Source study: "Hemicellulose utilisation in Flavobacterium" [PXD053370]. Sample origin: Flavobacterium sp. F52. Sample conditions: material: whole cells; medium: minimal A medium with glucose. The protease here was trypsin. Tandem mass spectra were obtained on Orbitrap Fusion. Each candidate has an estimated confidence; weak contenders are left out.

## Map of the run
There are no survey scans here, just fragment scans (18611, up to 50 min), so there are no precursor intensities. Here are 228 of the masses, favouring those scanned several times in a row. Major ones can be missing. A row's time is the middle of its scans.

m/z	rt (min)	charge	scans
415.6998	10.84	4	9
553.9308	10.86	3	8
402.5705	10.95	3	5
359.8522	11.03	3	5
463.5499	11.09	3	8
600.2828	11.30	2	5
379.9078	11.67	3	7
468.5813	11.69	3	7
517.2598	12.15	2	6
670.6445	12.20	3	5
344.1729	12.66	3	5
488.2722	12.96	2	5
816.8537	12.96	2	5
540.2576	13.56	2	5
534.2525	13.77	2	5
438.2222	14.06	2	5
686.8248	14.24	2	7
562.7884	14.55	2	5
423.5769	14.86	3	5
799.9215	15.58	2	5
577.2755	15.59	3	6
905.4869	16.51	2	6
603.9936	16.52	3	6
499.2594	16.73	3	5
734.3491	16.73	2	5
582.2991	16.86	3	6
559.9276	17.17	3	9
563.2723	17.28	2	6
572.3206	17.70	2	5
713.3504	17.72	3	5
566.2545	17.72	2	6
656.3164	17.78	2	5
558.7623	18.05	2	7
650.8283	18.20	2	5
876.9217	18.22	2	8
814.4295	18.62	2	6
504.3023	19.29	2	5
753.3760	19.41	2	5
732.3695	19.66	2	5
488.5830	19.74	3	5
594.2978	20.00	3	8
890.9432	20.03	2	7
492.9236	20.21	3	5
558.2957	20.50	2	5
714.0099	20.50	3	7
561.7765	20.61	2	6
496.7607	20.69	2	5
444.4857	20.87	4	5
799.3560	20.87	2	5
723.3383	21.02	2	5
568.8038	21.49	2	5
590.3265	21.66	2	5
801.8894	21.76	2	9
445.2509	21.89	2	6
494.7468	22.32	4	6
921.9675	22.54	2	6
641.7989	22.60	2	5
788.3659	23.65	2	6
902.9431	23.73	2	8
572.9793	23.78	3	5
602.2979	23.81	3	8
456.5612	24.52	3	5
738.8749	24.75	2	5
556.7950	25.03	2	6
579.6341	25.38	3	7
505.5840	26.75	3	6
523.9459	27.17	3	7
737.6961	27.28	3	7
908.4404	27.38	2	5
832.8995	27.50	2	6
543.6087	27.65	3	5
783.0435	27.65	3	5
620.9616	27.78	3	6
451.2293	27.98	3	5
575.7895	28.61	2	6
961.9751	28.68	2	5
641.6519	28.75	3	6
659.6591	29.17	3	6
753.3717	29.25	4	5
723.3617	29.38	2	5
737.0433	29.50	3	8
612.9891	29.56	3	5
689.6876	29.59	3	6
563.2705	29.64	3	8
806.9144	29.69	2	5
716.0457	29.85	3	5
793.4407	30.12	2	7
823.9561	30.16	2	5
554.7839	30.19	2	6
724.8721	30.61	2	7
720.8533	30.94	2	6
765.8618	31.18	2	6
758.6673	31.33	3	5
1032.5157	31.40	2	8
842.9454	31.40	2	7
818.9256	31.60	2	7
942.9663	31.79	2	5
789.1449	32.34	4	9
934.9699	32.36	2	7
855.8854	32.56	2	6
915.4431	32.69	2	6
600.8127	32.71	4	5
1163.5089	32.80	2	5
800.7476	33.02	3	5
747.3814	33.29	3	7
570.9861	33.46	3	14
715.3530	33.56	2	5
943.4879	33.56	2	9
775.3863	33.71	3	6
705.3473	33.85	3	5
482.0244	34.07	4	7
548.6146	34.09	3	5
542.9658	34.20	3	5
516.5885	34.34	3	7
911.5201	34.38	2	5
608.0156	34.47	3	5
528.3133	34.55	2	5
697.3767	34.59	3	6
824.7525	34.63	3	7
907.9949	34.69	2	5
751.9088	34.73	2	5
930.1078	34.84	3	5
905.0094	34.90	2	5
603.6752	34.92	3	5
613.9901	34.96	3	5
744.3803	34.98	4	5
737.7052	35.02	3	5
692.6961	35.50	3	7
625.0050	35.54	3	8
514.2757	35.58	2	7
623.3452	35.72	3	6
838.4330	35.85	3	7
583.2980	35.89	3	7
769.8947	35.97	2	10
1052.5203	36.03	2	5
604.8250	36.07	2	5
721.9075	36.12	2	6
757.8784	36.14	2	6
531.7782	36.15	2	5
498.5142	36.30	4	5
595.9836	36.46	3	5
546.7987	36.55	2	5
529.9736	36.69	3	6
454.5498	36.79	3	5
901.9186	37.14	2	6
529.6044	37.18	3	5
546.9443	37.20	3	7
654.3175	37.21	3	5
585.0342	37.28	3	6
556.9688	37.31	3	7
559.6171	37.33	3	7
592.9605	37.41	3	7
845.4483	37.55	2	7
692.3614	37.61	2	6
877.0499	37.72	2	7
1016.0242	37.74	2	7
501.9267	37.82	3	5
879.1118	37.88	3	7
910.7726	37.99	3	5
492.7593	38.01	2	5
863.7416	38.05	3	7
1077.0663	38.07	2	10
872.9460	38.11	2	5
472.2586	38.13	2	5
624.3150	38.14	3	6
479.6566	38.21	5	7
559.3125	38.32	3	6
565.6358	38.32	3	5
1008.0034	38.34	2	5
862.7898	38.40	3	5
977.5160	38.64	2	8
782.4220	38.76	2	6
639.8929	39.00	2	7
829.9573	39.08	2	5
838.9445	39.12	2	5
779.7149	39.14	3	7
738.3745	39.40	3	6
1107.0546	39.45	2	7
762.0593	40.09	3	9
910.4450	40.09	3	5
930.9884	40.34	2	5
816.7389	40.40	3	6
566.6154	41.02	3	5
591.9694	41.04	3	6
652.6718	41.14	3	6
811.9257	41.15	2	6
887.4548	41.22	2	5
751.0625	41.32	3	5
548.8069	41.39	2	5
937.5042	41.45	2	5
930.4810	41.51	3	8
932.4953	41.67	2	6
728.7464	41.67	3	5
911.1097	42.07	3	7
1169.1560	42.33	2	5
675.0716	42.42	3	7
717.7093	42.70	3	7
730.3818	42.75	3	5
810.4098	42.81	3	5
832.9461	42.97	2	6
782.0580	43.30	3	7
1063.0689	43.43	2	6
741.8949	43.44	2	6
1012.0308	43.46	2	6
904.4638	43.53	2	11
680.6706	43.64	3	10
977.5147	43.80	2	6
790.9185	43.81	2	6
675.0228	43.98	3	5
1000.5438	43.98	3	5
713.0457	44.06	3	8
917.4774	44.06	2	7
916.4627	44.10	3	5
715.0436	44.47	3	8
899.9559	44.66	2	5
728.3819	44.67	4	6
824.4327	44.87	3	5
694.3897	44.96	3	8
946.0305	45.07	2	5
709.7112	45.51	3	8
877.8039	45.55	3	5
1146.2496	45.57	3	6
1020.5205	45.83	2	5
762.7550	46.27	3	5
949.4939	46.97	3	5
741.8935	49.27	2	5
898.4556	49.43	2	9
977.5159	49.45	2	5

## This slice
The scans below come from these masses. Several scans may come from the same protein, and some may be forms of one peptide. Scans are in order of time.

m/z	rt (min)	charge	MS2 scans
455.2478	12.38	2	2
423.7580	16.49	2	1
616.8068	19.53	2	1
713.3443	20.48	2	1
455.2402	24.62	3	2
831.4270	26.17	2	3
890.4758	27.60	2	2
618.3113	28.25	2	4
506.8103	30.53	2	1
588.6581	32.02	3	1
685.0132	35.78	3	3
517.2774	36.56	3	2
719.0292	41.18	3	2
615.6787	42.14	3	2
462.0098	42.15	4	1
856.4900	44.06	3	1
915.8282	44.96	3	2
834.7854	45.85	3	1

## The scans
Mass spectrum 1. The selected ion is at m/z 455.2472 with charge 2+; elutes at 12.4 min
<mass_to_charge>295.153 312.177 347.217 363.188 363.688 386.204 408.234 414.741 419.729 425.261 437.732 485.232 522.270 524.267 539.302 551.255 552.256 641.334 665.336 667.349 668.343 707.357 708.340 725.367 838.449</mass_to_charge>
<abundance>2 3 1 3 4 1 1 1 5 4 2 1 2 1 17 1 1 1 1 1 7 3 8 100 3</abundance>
What each peak is: 312.177 (y2); 425.261 (y3); 539.302 (y4); 668.343 (y5); 725.367 (y6); 363.188 (y6^2+); 838.449 (y7); 419.729 (y7^2+); 485.232 (b5); 295.153 (y2-NH3); 408.234 (y3-NH3); 707.357 (y6-H2O); 708.340 (y6-NH3)
Match: AIGENIHR
Confidence in the match: 99%

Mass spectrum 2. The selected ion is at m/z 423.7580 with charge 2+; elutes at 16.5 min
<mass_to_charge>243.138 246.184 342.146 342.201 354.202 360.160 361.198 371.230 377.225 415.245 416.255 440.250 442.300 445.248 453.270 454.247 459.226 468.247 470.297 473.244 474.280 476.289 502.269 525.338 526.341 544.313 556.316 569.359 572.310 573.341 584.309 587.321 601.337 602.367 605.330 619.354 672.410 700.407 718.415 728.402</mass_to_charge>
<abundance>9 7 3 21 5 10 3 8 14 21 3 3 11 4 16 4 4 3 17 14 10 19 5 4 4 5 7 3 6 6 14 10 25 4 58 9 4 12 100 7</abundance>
What each peak is: 246.184 (y2); 377.225 (y3); 476.289 (y4); 605.330 (y5); 718.415 (y6); 371.230 (b3); 470.297 (b4); 601.337 (b5); 700.407 (b6); 587.321 (y5-H2O); 354.202 (b3-NH3); 453.270 (b4-NH3); 584.309 (b5-NH3); 442.300 (a4); 573.341 (a5); 672.410 (a6); 415.245 (precursor-NH3^2+); 342.146 (internal EVM-H2O); 342.201 (internal LEV); 360.160 (internal EVM); 459.226 (internal EVMV); 473.244 (internal LEVM)
Match: KLEVMVK
Confidence in the match: 99%

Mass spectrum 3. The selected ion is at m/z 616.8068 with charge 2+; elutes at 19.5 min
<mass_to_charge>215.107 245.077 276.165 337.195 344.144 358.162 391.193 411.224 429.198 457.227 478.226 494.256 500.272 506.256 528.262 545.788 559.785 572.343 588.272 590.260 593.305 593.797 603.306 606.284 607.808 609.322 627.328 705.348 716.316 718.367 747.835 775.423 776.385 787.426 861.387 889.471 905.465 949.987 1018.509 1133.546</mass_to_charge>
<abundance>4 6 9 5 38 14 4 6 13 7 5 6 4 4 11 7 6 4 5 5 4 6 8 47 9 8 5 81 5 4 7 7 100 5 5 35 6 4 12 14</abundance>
What each peak is: 276.165 (y2); 391.193 (y3); 606.284 (y5); 705.348 (y6); 776.385 (y7); 889.471 (y8); 1018.509 (y9); 1133.546 (y10); 215.107 (b2); 344.144 (b3); 457.227 (b4); 528.262 (b5); 627.328 (b6); 588.272 (y5-H2O); 609.322 (b6-H2O); 500.272 (a5); 607.808 (precursor-H2O^2+); 245.077 (internal DE); 358.162 (internal DEL); 429.198 (internal DELA)
Match: VDELAVNTDTR
Confidence in the match: 99%

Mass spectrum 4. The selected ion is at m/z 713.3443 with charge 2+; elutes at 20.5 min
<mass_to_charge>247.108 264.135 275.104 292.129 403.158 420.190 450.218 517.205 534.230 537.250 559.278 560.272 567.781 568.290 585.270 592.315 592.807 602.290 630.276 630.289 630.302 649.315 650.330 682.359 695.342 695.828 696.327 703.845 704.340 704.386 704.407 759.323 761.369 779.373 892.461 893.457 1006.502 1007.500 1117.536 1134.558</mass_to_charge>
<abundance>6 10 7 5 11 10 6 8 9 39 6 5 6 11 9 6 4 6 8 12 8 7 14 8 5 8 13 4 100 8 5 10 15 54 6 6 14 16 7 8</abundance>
What each peak is: 450.218 (y4); 537.250 (y5); 650.330 (y6); 779.373 (y7); 892.461 (y8); 1006.502 (y9); 1134.558 (y10); 567.781 (y10^2+); 649.315 (y11^2+); 292.129 (b2); 420.190 (b3); 534.230 (b4); 761.369 (y7-H2O); 1117.536 (y10-NH3); 275.104 (b2-NH3); 403.158 (b3-NH3); 517.205 (b4-NH3); 630.289 (b5-NH3); 759.323 (b6-NH3); 264.135 (a2); 704.340 (precursor-H2O^2+); 893.457 (y8 iso1); 1007.500 (y9 iso1)
Match: QYQNIEISDSTK
Confidence in the match: 99%

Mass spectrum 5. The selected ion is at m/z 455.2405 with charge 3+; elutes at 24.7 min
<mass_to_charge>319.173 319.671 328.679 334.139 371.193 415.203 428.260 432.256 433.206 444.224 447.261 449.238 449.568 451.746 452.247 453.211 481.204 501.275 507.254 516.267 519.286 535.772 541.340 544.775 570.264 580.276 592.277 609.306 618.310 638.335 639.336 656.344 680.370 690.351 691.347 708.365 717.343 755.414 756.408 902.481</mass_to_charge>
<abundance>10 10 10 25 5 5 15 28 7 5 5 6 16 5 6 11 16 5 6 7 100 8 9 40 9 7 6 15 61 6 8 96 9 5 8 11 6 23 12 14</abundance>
What each peak is: 319.173 (y3); 432.256 (y4); 519.286 (y5); 656.344 (y6); 328.679 (y6^2+); 755.414 (y7); 902.481 (y8); 451.746 (y8^2+); 516.267 (y9^2+); 544.775 (y10^2+); 618.310 (y11^2+); 609.306 (b5); 708.365 (b6); 501.275 (y5-H2O); 638.335 (y6-H2O); 319.671 (y6-H2O^2+); 507.254 (y9-H2O^2+); 535.772 (y10-H2O^2+); 444.224 (b4-H2O); 592.277 (b5-NH3); 690.351 (b6-H2O); 691.347 (b6-NH3); 449.238 (precursor-H2O^3+); 449.568 (precursor-NH3^3+); 334.139 (internal FGE); 433.206 (internal GEFV); 481.204 (internal FGEF)
Match: KFGEFVHSLSGR
Confidence in the match: 99%

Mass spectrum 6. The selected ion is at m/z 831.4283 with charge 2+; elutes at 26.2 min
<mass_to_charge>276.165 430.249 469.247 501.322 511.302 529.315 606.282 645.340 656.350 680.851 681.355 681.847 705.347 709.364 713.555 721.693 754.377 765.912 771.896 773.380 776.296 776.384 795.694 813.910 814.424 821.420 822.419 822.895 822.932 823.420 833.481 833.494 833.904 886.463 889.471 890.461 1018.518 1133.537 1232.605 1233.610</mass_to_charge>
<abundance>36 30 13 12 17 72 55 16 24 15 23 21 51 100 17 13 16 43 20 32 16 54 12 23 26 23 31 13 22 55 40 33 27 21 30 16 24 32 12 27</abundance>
Relative to scan 3, this peptide measures about 429.24 Da heavier. Recurring here: scan 3's y2, y5, y6, y7, y8, y9 and y10. Shifted by that mass: scan 3's b3 to 773.380 (b7 here), b4 to 886.463 (b8 here).
What each peak is: 276.165 (y2); 606.282 (y5); 705.347 (y6); 776.384 (y7); 889.471 (y8); 1018.518 (y9); 1133.537 (y10); 1232.605 (y11); 680.851 (y12^2+); 709.364 (y13^2+); 765.912 (y14^2+); 430.249 (b4); 529.315 (b5); 773.380 (b7); 886.463 (b8); 511.302 (b5-H2O); 501.322 (a5); 822.419 (precursor-H2O^2+); 681.355 (y12^2+ iso1)
Match: MLGKVDELAVNTDTR
Confidence in the match: 99%

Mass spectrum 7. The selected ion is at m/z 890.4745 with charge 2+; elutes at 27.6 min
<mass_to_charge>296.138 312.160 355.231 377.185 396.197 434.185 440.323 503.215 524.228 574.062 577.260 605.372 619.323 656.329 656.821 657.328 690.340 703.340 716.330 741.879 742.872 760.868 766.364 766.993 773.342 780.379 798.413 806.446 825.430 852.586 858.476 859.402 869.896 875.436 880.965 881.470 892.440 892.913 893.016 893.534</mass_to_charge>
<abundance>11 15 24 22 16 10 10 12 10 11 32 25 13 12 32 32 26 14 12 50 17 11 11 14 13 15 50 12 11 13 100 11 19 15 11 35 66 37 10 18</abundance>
What each peak is: 875.436 (y9); 656.821 (y13^2+); 741.879 (y15^2+); 798.413 (y16^2+); 355.231 (b4); 605.372 (b6); 806.446 (b8); 858.476 (precursor-CH4SO^2+); 881.470 (precursor-H2O^2+); 657.328 (y13^2+ iso1)
Match: AIIGIHNSVM(+15.99)GPALGGTR
Confidence in the match: 90%

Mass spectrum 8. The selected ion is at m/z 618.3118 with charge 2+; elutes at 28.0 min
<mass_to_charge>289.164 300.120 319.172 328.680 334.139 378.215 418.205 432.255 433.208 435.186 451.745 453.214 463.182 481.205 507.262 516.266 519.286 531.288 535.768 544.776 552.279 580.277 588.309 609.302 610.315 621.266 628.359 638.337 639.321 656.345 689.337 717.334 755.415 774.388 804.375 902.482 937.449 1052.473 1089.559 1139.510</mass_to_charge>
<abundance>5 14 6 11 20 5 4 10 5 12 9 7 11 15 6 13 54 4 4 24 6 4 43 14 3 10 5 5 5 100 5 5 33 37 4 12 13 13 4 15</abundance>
Compared with scan 5, this peptide measures about 128.09 Da lighter. The peaks in common include scan 5's y5, y6, y6^2+, y7, y8, y8^2+, y9^2+ and y10^2+. Moved by the same mass: scan 5's b5 to 481.205 (b4 here), b6 to 580.277 (b5 here).
What each peak is: 319.172 (y3); 432.255 (y4); 519.286 (y5); 656.345 (y6); 328.680 (y6^2+); 755.415 (y7); 902.482 (y8); 451.745 (y8^2+); 516.266 (y9^2+); 544.776 (y10^2+); 334.139 (b3); 481.205 (b4); 580.277 (b5); 717.334 (b6); 638.337 (y6-H2O); 639.321 (y6-NH3); 507.262 (y9-H2O^2+); 535.768 (y10-H2O^2+); 453.214 (a4); 552.279 (a5); 689.337 (a6); 609.302 (precursor-H2O^2+); 433.208 (internal GEFV)
Match: FGEFVHSLSGR
Confidence in the match: 99%

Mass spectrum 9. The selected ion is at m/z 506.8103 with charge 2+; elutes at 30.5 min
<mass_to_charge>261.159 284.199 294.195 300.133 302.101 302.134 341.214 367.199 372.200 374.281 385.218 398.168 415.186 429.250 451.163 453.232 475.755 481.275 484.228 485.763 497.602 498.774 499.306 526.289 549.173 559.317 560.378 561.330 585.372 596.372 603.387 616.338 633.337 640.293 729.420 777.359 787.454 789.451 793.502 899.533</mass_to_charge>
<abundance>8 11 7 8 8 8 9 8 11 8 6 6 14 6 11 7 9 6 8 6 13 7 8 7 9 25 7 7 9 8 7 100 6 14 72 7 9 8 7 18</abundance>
What each peak is: 559.317 (y6); 616.338 (y7); 729.420 (y8); 899.533 (y10); 284.199 (b3); 341.214 (internal GILG)
Match: LGILGGGQLGK
Confidence in the match: 90%

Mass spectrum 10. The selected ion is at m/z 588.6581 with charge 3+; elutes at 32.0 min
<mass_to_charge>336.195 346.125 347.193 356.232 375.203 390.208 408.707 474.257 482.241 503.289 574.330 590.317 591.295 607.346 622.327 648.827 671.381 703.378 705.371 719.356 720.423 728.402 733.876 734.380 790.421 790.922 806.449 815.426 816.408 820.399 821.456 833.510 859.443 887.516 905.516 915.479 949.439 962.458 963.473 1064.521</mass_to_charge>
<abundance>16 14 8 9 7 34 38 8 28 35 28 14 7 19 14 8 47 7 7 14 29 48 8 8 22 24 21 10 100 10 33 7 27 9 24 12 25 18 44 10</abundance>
Against scan 7, the neutral mass is about 15.98 Da lighter. Shared peaks include that scan's b8. Moved by the same mass, divided by the ion's charge: that scan's y9 to 859.443, y13^2+ to 648.827, y15^2+ to 733.876, y16^2+ to 790.421.
What each peak is: 390.208 (y4); 503.289 (y5); 574.330 (y6); 671.381 (y7); 336.195 (y7^2+); 728.402 (y8); 859.443 (y9); 648.827 (y13^2+); 705.371 (y14^2+); 733.876 (y15^2+); 790.421 (y16^2+); 806.449 (b8); 905.516 (b9); 622.327 (b13-H2O^2+); 734.380 (y15^2+ iso1); 790.922 (y16^2+ iso1)
Match: AIIGIHNSVMGPALGGTR
Confidence in the match: 99%

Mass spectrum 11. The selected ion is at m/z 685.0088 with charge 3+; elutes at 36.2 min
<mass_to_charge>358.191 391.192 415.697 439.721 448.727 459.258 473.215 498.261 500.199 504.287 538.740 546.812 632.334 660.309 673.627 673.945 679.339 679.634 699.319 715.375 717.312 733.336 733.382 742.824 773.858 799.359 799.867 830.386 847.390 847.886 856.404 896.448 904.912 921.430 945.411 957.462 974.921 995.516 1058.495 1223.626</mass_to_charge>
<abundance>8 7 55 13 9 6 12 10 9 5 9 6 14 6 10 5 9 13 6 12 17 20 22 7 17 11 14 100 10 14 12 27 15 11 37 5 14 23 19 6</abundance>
What each peak is: 733.336 (y7); 830.386 (y8); 415.697 (y8^2+); 945.411 (y9); 473.215 (y9^2+); 1058.495 (y10); 391.192 (b3); 632.334 (b5); 733.382 (b6); 896.448 (b7); 448.727 (b7^2+); 995.516 (b8); 498.261 (b8^2+); 1223.626 (b10); 715.375 (b6-H2O); 358.191 (b6-H2O^2+); 439.721 (b7-H2O^2+); 500.199 (internal PSDEA)
Match: KFDIQTYVLDPSDEAPSK
Confidence in the match: 99%

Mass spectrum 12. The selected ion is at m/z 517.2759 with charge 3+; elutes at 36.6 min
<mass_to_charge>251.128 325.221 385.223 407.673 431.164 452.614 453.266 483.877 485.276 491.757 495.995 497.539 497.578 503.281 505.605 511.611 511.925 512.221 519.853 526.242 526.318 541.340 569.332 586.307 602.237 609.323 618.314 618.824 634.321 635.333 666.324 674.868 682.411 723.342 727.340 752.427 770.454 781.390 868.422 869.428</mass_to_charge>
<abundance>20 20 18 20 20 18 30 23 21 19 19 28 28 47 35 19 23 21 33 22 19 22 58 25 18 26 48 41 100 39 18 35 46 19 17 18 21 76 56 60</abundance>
What each peak is: 503.281 (y4); 634.321 (y5); 781.390 (y6); 868.422 (y7); 569.332 (b5); 682.411 (b6); 385.223 (b7^2+); 485.276 (y4-H2O); 869.428 (y7 iso1)
Match: KTPLELSFMQVEK
Confidence in the match: 90%

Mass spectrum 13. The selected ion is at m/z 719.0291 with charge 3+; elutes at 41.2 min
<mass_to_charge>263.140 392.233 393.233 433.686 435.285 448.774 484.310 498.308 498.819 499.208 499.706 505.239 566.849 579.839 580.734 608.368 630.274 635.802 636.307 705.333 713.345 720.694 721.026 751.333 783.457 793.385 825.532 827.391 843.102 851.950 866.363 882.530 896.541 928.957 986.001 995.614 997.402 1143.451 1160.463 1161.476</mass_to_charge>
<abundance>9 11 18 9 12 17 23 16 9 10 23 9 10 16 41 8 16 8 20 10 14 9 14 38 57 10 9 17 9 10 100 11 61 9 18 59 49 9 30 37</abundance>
What each peak is: 1160.463 (y9); 580.734 (y9^2+); 630.274 (y10^2+); 751.333 (y12^2+); 783.457 (b7); 392.233 (b7^2+); 896.541 (b8); 448.774 (b8^2+); 995.614 (b9); 498.308 (b9^2+); 713.345 (precursor-NH3^3+); 1161.476 (y9 iso1)
Match: IKDAIIELVFMDDNNNYK
Confidence in the match: 60%

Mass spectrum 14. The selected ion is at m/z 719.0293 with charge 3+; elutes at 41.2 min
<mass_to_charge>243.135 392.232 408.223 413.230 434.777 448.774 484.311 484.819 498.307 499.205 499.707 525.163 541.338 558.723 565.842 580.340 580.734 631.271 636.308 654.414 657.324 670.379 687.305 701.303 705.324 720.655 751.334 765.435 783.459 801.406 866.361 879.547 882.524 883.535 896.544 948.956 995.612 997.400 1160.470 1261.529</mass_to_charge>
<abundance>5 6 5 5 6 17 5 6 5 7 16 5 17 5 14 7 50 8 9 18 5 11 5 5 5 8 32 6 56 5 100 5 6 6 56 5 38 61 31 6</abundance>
What each peak is: 1160.470 (y9); 580.734 (y9^2+); 751.334 (y12^2+); 541.338 (b5); 654.414 (b6); 783.459 (b7); 392.232 (b7^2+); 896.544 (b8); 448.774 (b8^2+); 995.612 (b9); 498.307 (b9^2+); 243.135 (internal IE)
Match: IKDAIIELVFMDDNNNYK
Confidence in the match: 90%

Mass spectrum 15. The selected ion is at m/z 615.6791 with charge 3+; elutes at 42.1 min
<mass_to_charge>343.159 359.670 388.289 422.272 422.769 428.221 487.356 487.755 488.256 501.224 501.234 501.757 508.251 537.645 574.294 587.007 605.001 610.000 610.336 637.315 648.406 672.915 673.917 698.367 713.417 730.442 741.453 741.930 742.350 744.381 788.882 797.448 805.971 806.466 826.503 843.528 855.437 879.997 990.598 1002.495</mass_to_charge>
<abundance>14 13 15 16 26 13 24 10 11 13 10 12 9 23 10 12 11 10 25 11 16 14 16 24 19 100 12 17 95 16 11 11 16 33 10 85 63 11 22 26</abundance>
What each peak is: 388.289 (y3); 487.356 (y4); 730.442 (y6); 843.528 (y7); 422.272 (y7^2+); 990.598 (y8); 672.915 (y11^2+); 741.453 (y12^2+); 805.971 (y13^2+); 537.645 (y13^3+); 742.350 (b6); 855.437 (b7); 428.221 (b7^2+); 1002.495 (b8); 501.757 (b8^2+); 713.417 (y6-NH3); 826.503 (y7-NH3); 797.448 (y13-NH3^2+); 610.000 (precursor-NH3^3+); 343.159 (internal NEV); 508.251 (internal EHLQ)
Match: SFEHLQLFLNEVLKK
Confidence in the match: 99%

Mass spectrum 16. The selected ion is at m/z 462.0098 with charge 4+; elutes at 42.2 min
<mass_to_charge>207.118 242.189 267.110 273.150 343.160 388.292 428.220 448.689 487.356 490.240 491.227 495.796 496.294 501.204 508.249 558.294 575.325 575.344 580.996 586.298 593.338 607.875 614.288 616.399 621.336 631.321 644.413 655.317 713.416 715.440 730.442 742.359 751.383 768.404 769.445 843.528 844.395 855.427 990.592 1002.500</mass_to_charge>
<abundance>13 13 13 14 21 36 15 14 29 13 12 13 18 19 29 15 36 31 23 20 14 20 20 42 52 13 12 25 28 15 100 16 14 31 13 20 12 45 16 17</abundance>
Same neutral mass as scan 15, at another charge and at about the same time. Shared peaks include that scan's b7, b7^2+, b8, y3, y4, y6, y7 and y8.
What each peak is: 388.292 (y3); 487.356 (y4); 616.399 (y5); 730.442 (y6); 843.528 (y7); 990.592 (y8); 495.796 (y8^2+); 501.204 (b4); 614.288 (b5); 855.427 (b7); 428.220 (b7^2+); 1002.500 (b8); 558.294 (b9^2+); 713.416 (y6-NH3); 586.298 (a5); 343.160 (internal NEV); 508.249 (internal EHLQ)
Match: SFEHLQLFLNEVLKK
Confidence in the match: 99%

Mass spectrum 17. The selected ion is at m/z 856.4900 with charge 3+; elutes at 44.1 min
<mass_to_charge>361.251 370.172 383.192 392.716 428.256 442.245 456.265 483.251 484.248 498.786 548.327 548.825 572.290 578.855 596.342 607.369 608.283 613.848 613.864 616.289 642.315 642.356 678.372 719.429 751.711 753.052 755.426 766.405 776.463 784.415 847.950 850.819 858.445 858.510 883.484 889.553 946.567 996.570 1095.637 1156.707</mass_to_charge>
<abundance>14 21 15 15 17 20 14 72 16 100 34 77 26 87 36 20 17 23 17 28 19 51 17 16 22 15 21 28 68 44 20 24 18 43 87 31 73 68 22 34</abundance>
What each peak is: 776.463 (y7); 889.553 (y8); 946.567 (y9); 1156.707 (y11); 578.855 (y11^2+); 607.369 (y12^2+); 784.415 (b8); 392.716 (b8^2+); 883.484 (b9); 442.245 (b9^2+); 996.570 (b10); 498.786 (b10^2+); 1095.637 (b11); 548.327 (b11^2+); 613.848 (b12^2+); 642.356 (b13^2+); 766.405 (b8-H2O); 850.819 (precursor-NH3^3+)
Match: AAVKPTDTVLVMGAGPIGIGLIQFAK
Confidence in the match: 90%

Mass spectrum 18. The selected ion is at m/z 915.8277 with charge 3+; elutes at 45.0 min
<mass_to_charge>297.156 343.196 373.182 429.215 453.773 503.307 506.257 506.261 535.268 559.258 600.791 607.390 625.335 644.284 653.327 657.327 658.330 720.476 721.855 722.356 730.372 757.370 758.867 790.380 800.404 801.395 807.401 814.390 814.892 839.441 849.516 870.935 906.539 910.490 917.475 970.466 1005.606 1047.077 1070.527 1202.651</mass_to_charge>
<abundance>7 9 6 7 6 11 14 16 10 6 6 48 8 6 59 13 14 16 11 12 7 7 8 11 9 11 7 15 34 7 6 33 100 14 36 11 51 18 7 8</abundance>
What each peak is: 607.390 (y5); 720.476 (y6); 849.516 (y7); 906.539 (y8); 453.773 (y8^2+); 1005.606 (y9); 503.307 (y9^2+); 1047.077 (y19^2+); 343.196 (b3); 506.261 (b4); 653.327 (b5); 807.401 (b7); 970.466 (b8); 535.268 (b9^2+); 600.791 (b10^2+); 657.327 (b11^2+); 721.855 (b12^2+); 757.370 (b13^2+); 814.390 (b14^2+); 870.935 (b15^2+); 790.380 (b7-NH3); 625.335 (a5); 722.356 (b12^2+ iso1)
Match: DKVYFPGYVMIEANLVGEIPHIIK
Confidence in the match: 99%

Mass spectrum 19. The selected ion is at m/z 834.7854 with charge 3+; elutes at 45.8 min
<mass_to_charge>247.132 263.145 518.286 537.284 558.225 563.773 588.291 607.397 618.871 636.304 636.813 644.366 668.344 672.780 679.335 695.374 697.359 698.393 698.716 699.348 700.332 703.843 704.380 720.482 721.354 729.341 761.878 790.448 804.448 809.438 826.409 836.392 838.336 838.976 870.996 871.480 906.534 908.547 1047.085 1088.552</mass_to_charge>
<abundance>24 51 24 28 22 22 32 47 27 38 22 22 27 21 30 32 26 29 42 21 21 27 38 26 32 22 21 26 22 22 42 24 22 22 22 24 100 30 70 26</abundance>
Compared with scan 18, this peptide measures about 243.13 Da lighter. The peaks in common include scan 18's y5, y6, y8 and y19^2+.
What each peak is: 607.397 (y5); 720.482 (y6); 906.534 (y8); 838.976 (y15^2+); 1047.085 (y19^2+); 698.393 (y19^3+); 826.409 (b7)
Match: VYFPGYVMIEANLVGEIPHIIK
Confidence in the match: 60%

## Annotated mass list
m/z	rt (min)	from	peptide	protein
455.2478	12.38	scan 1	AIGENIHR	DUF3467 domain containing protein (A0A444W169)
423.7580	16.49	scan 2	KLEVMVK	nusG
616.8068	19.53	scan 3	VDELAVNTDTR	nusG
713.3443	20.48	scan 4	QYQNIEISDSTK	-
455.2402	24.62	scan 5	KFGEFVHSLSGR	Leucine dehydrogenase (A0A444VXV8)
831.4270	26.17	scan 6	MLGKVDELAVNTDTR	nusG
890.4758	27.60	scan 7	AIIGIHNSVM(+15.99)GPALGGTR	Leucine dehydrogenase (A0A444VXV8)
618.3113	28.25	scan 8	FGEFVHSLSGR	Leucine dehydrogenase (A0A444VXV8)
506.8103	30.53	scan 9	LGILGGGQLGK	purK
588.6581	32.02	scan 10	AIIGIHNSVMGPALGGTR	Leucine dehydrogenase (A0A444VXV8)
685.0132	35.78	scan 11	KFDIQTYVLDPSDEAPSK	purK
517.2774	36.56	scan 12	KTPLELSFMQVEK	nusG
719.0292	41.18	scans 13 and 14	IKDAIIELVFMDDNNNYK	DNA-binding transcriptional regulator AraC (A0AAC9GGP3)
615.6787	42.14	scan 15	SFEHLQLFLNEVLKK	-
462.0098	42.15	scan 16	SFEHLQLFLNEVLKK	-
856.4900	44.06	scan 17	AAVKPTDTVLVMGAGPIGIGLIQFAK	yjjN
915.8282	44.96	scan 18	DKVYFPGYVMIEANLVGEIPHIIK	nusG
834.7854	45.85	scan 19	VYFPGYVMIEANLVGEIPHIIK (uncertain)	nusG, if the peptide is right

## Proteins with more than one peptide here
- Scans 2, 3, 6, 12 and 18: 5 peptides of Transcription termination/antitermination protein NusG (nusG, A0A1G5K6W0, Flavobacterium anhuiense). These scans cover residues 61-84, 112-126, 159-165 and 170-182 of its 183 residues. Scan 19 may belong here too.
- Scans 5, 7, 8 and 10: 3 peptides of Leucine dehydrogenase (NU08_2422, A0A444VXV8, Flavobacterium anhuiense). These scans cover residues 41-58 and 112-123 of its 368 residues.
- Scans 9 and 11: 2 peptides of N5-carboxyaminoimidazole ribonucleotide synthase (purK, A0ABY0LZH6, Flavobacterium anhuiense). These scans cover residues 24-34 and 42-59 of its 398 residues.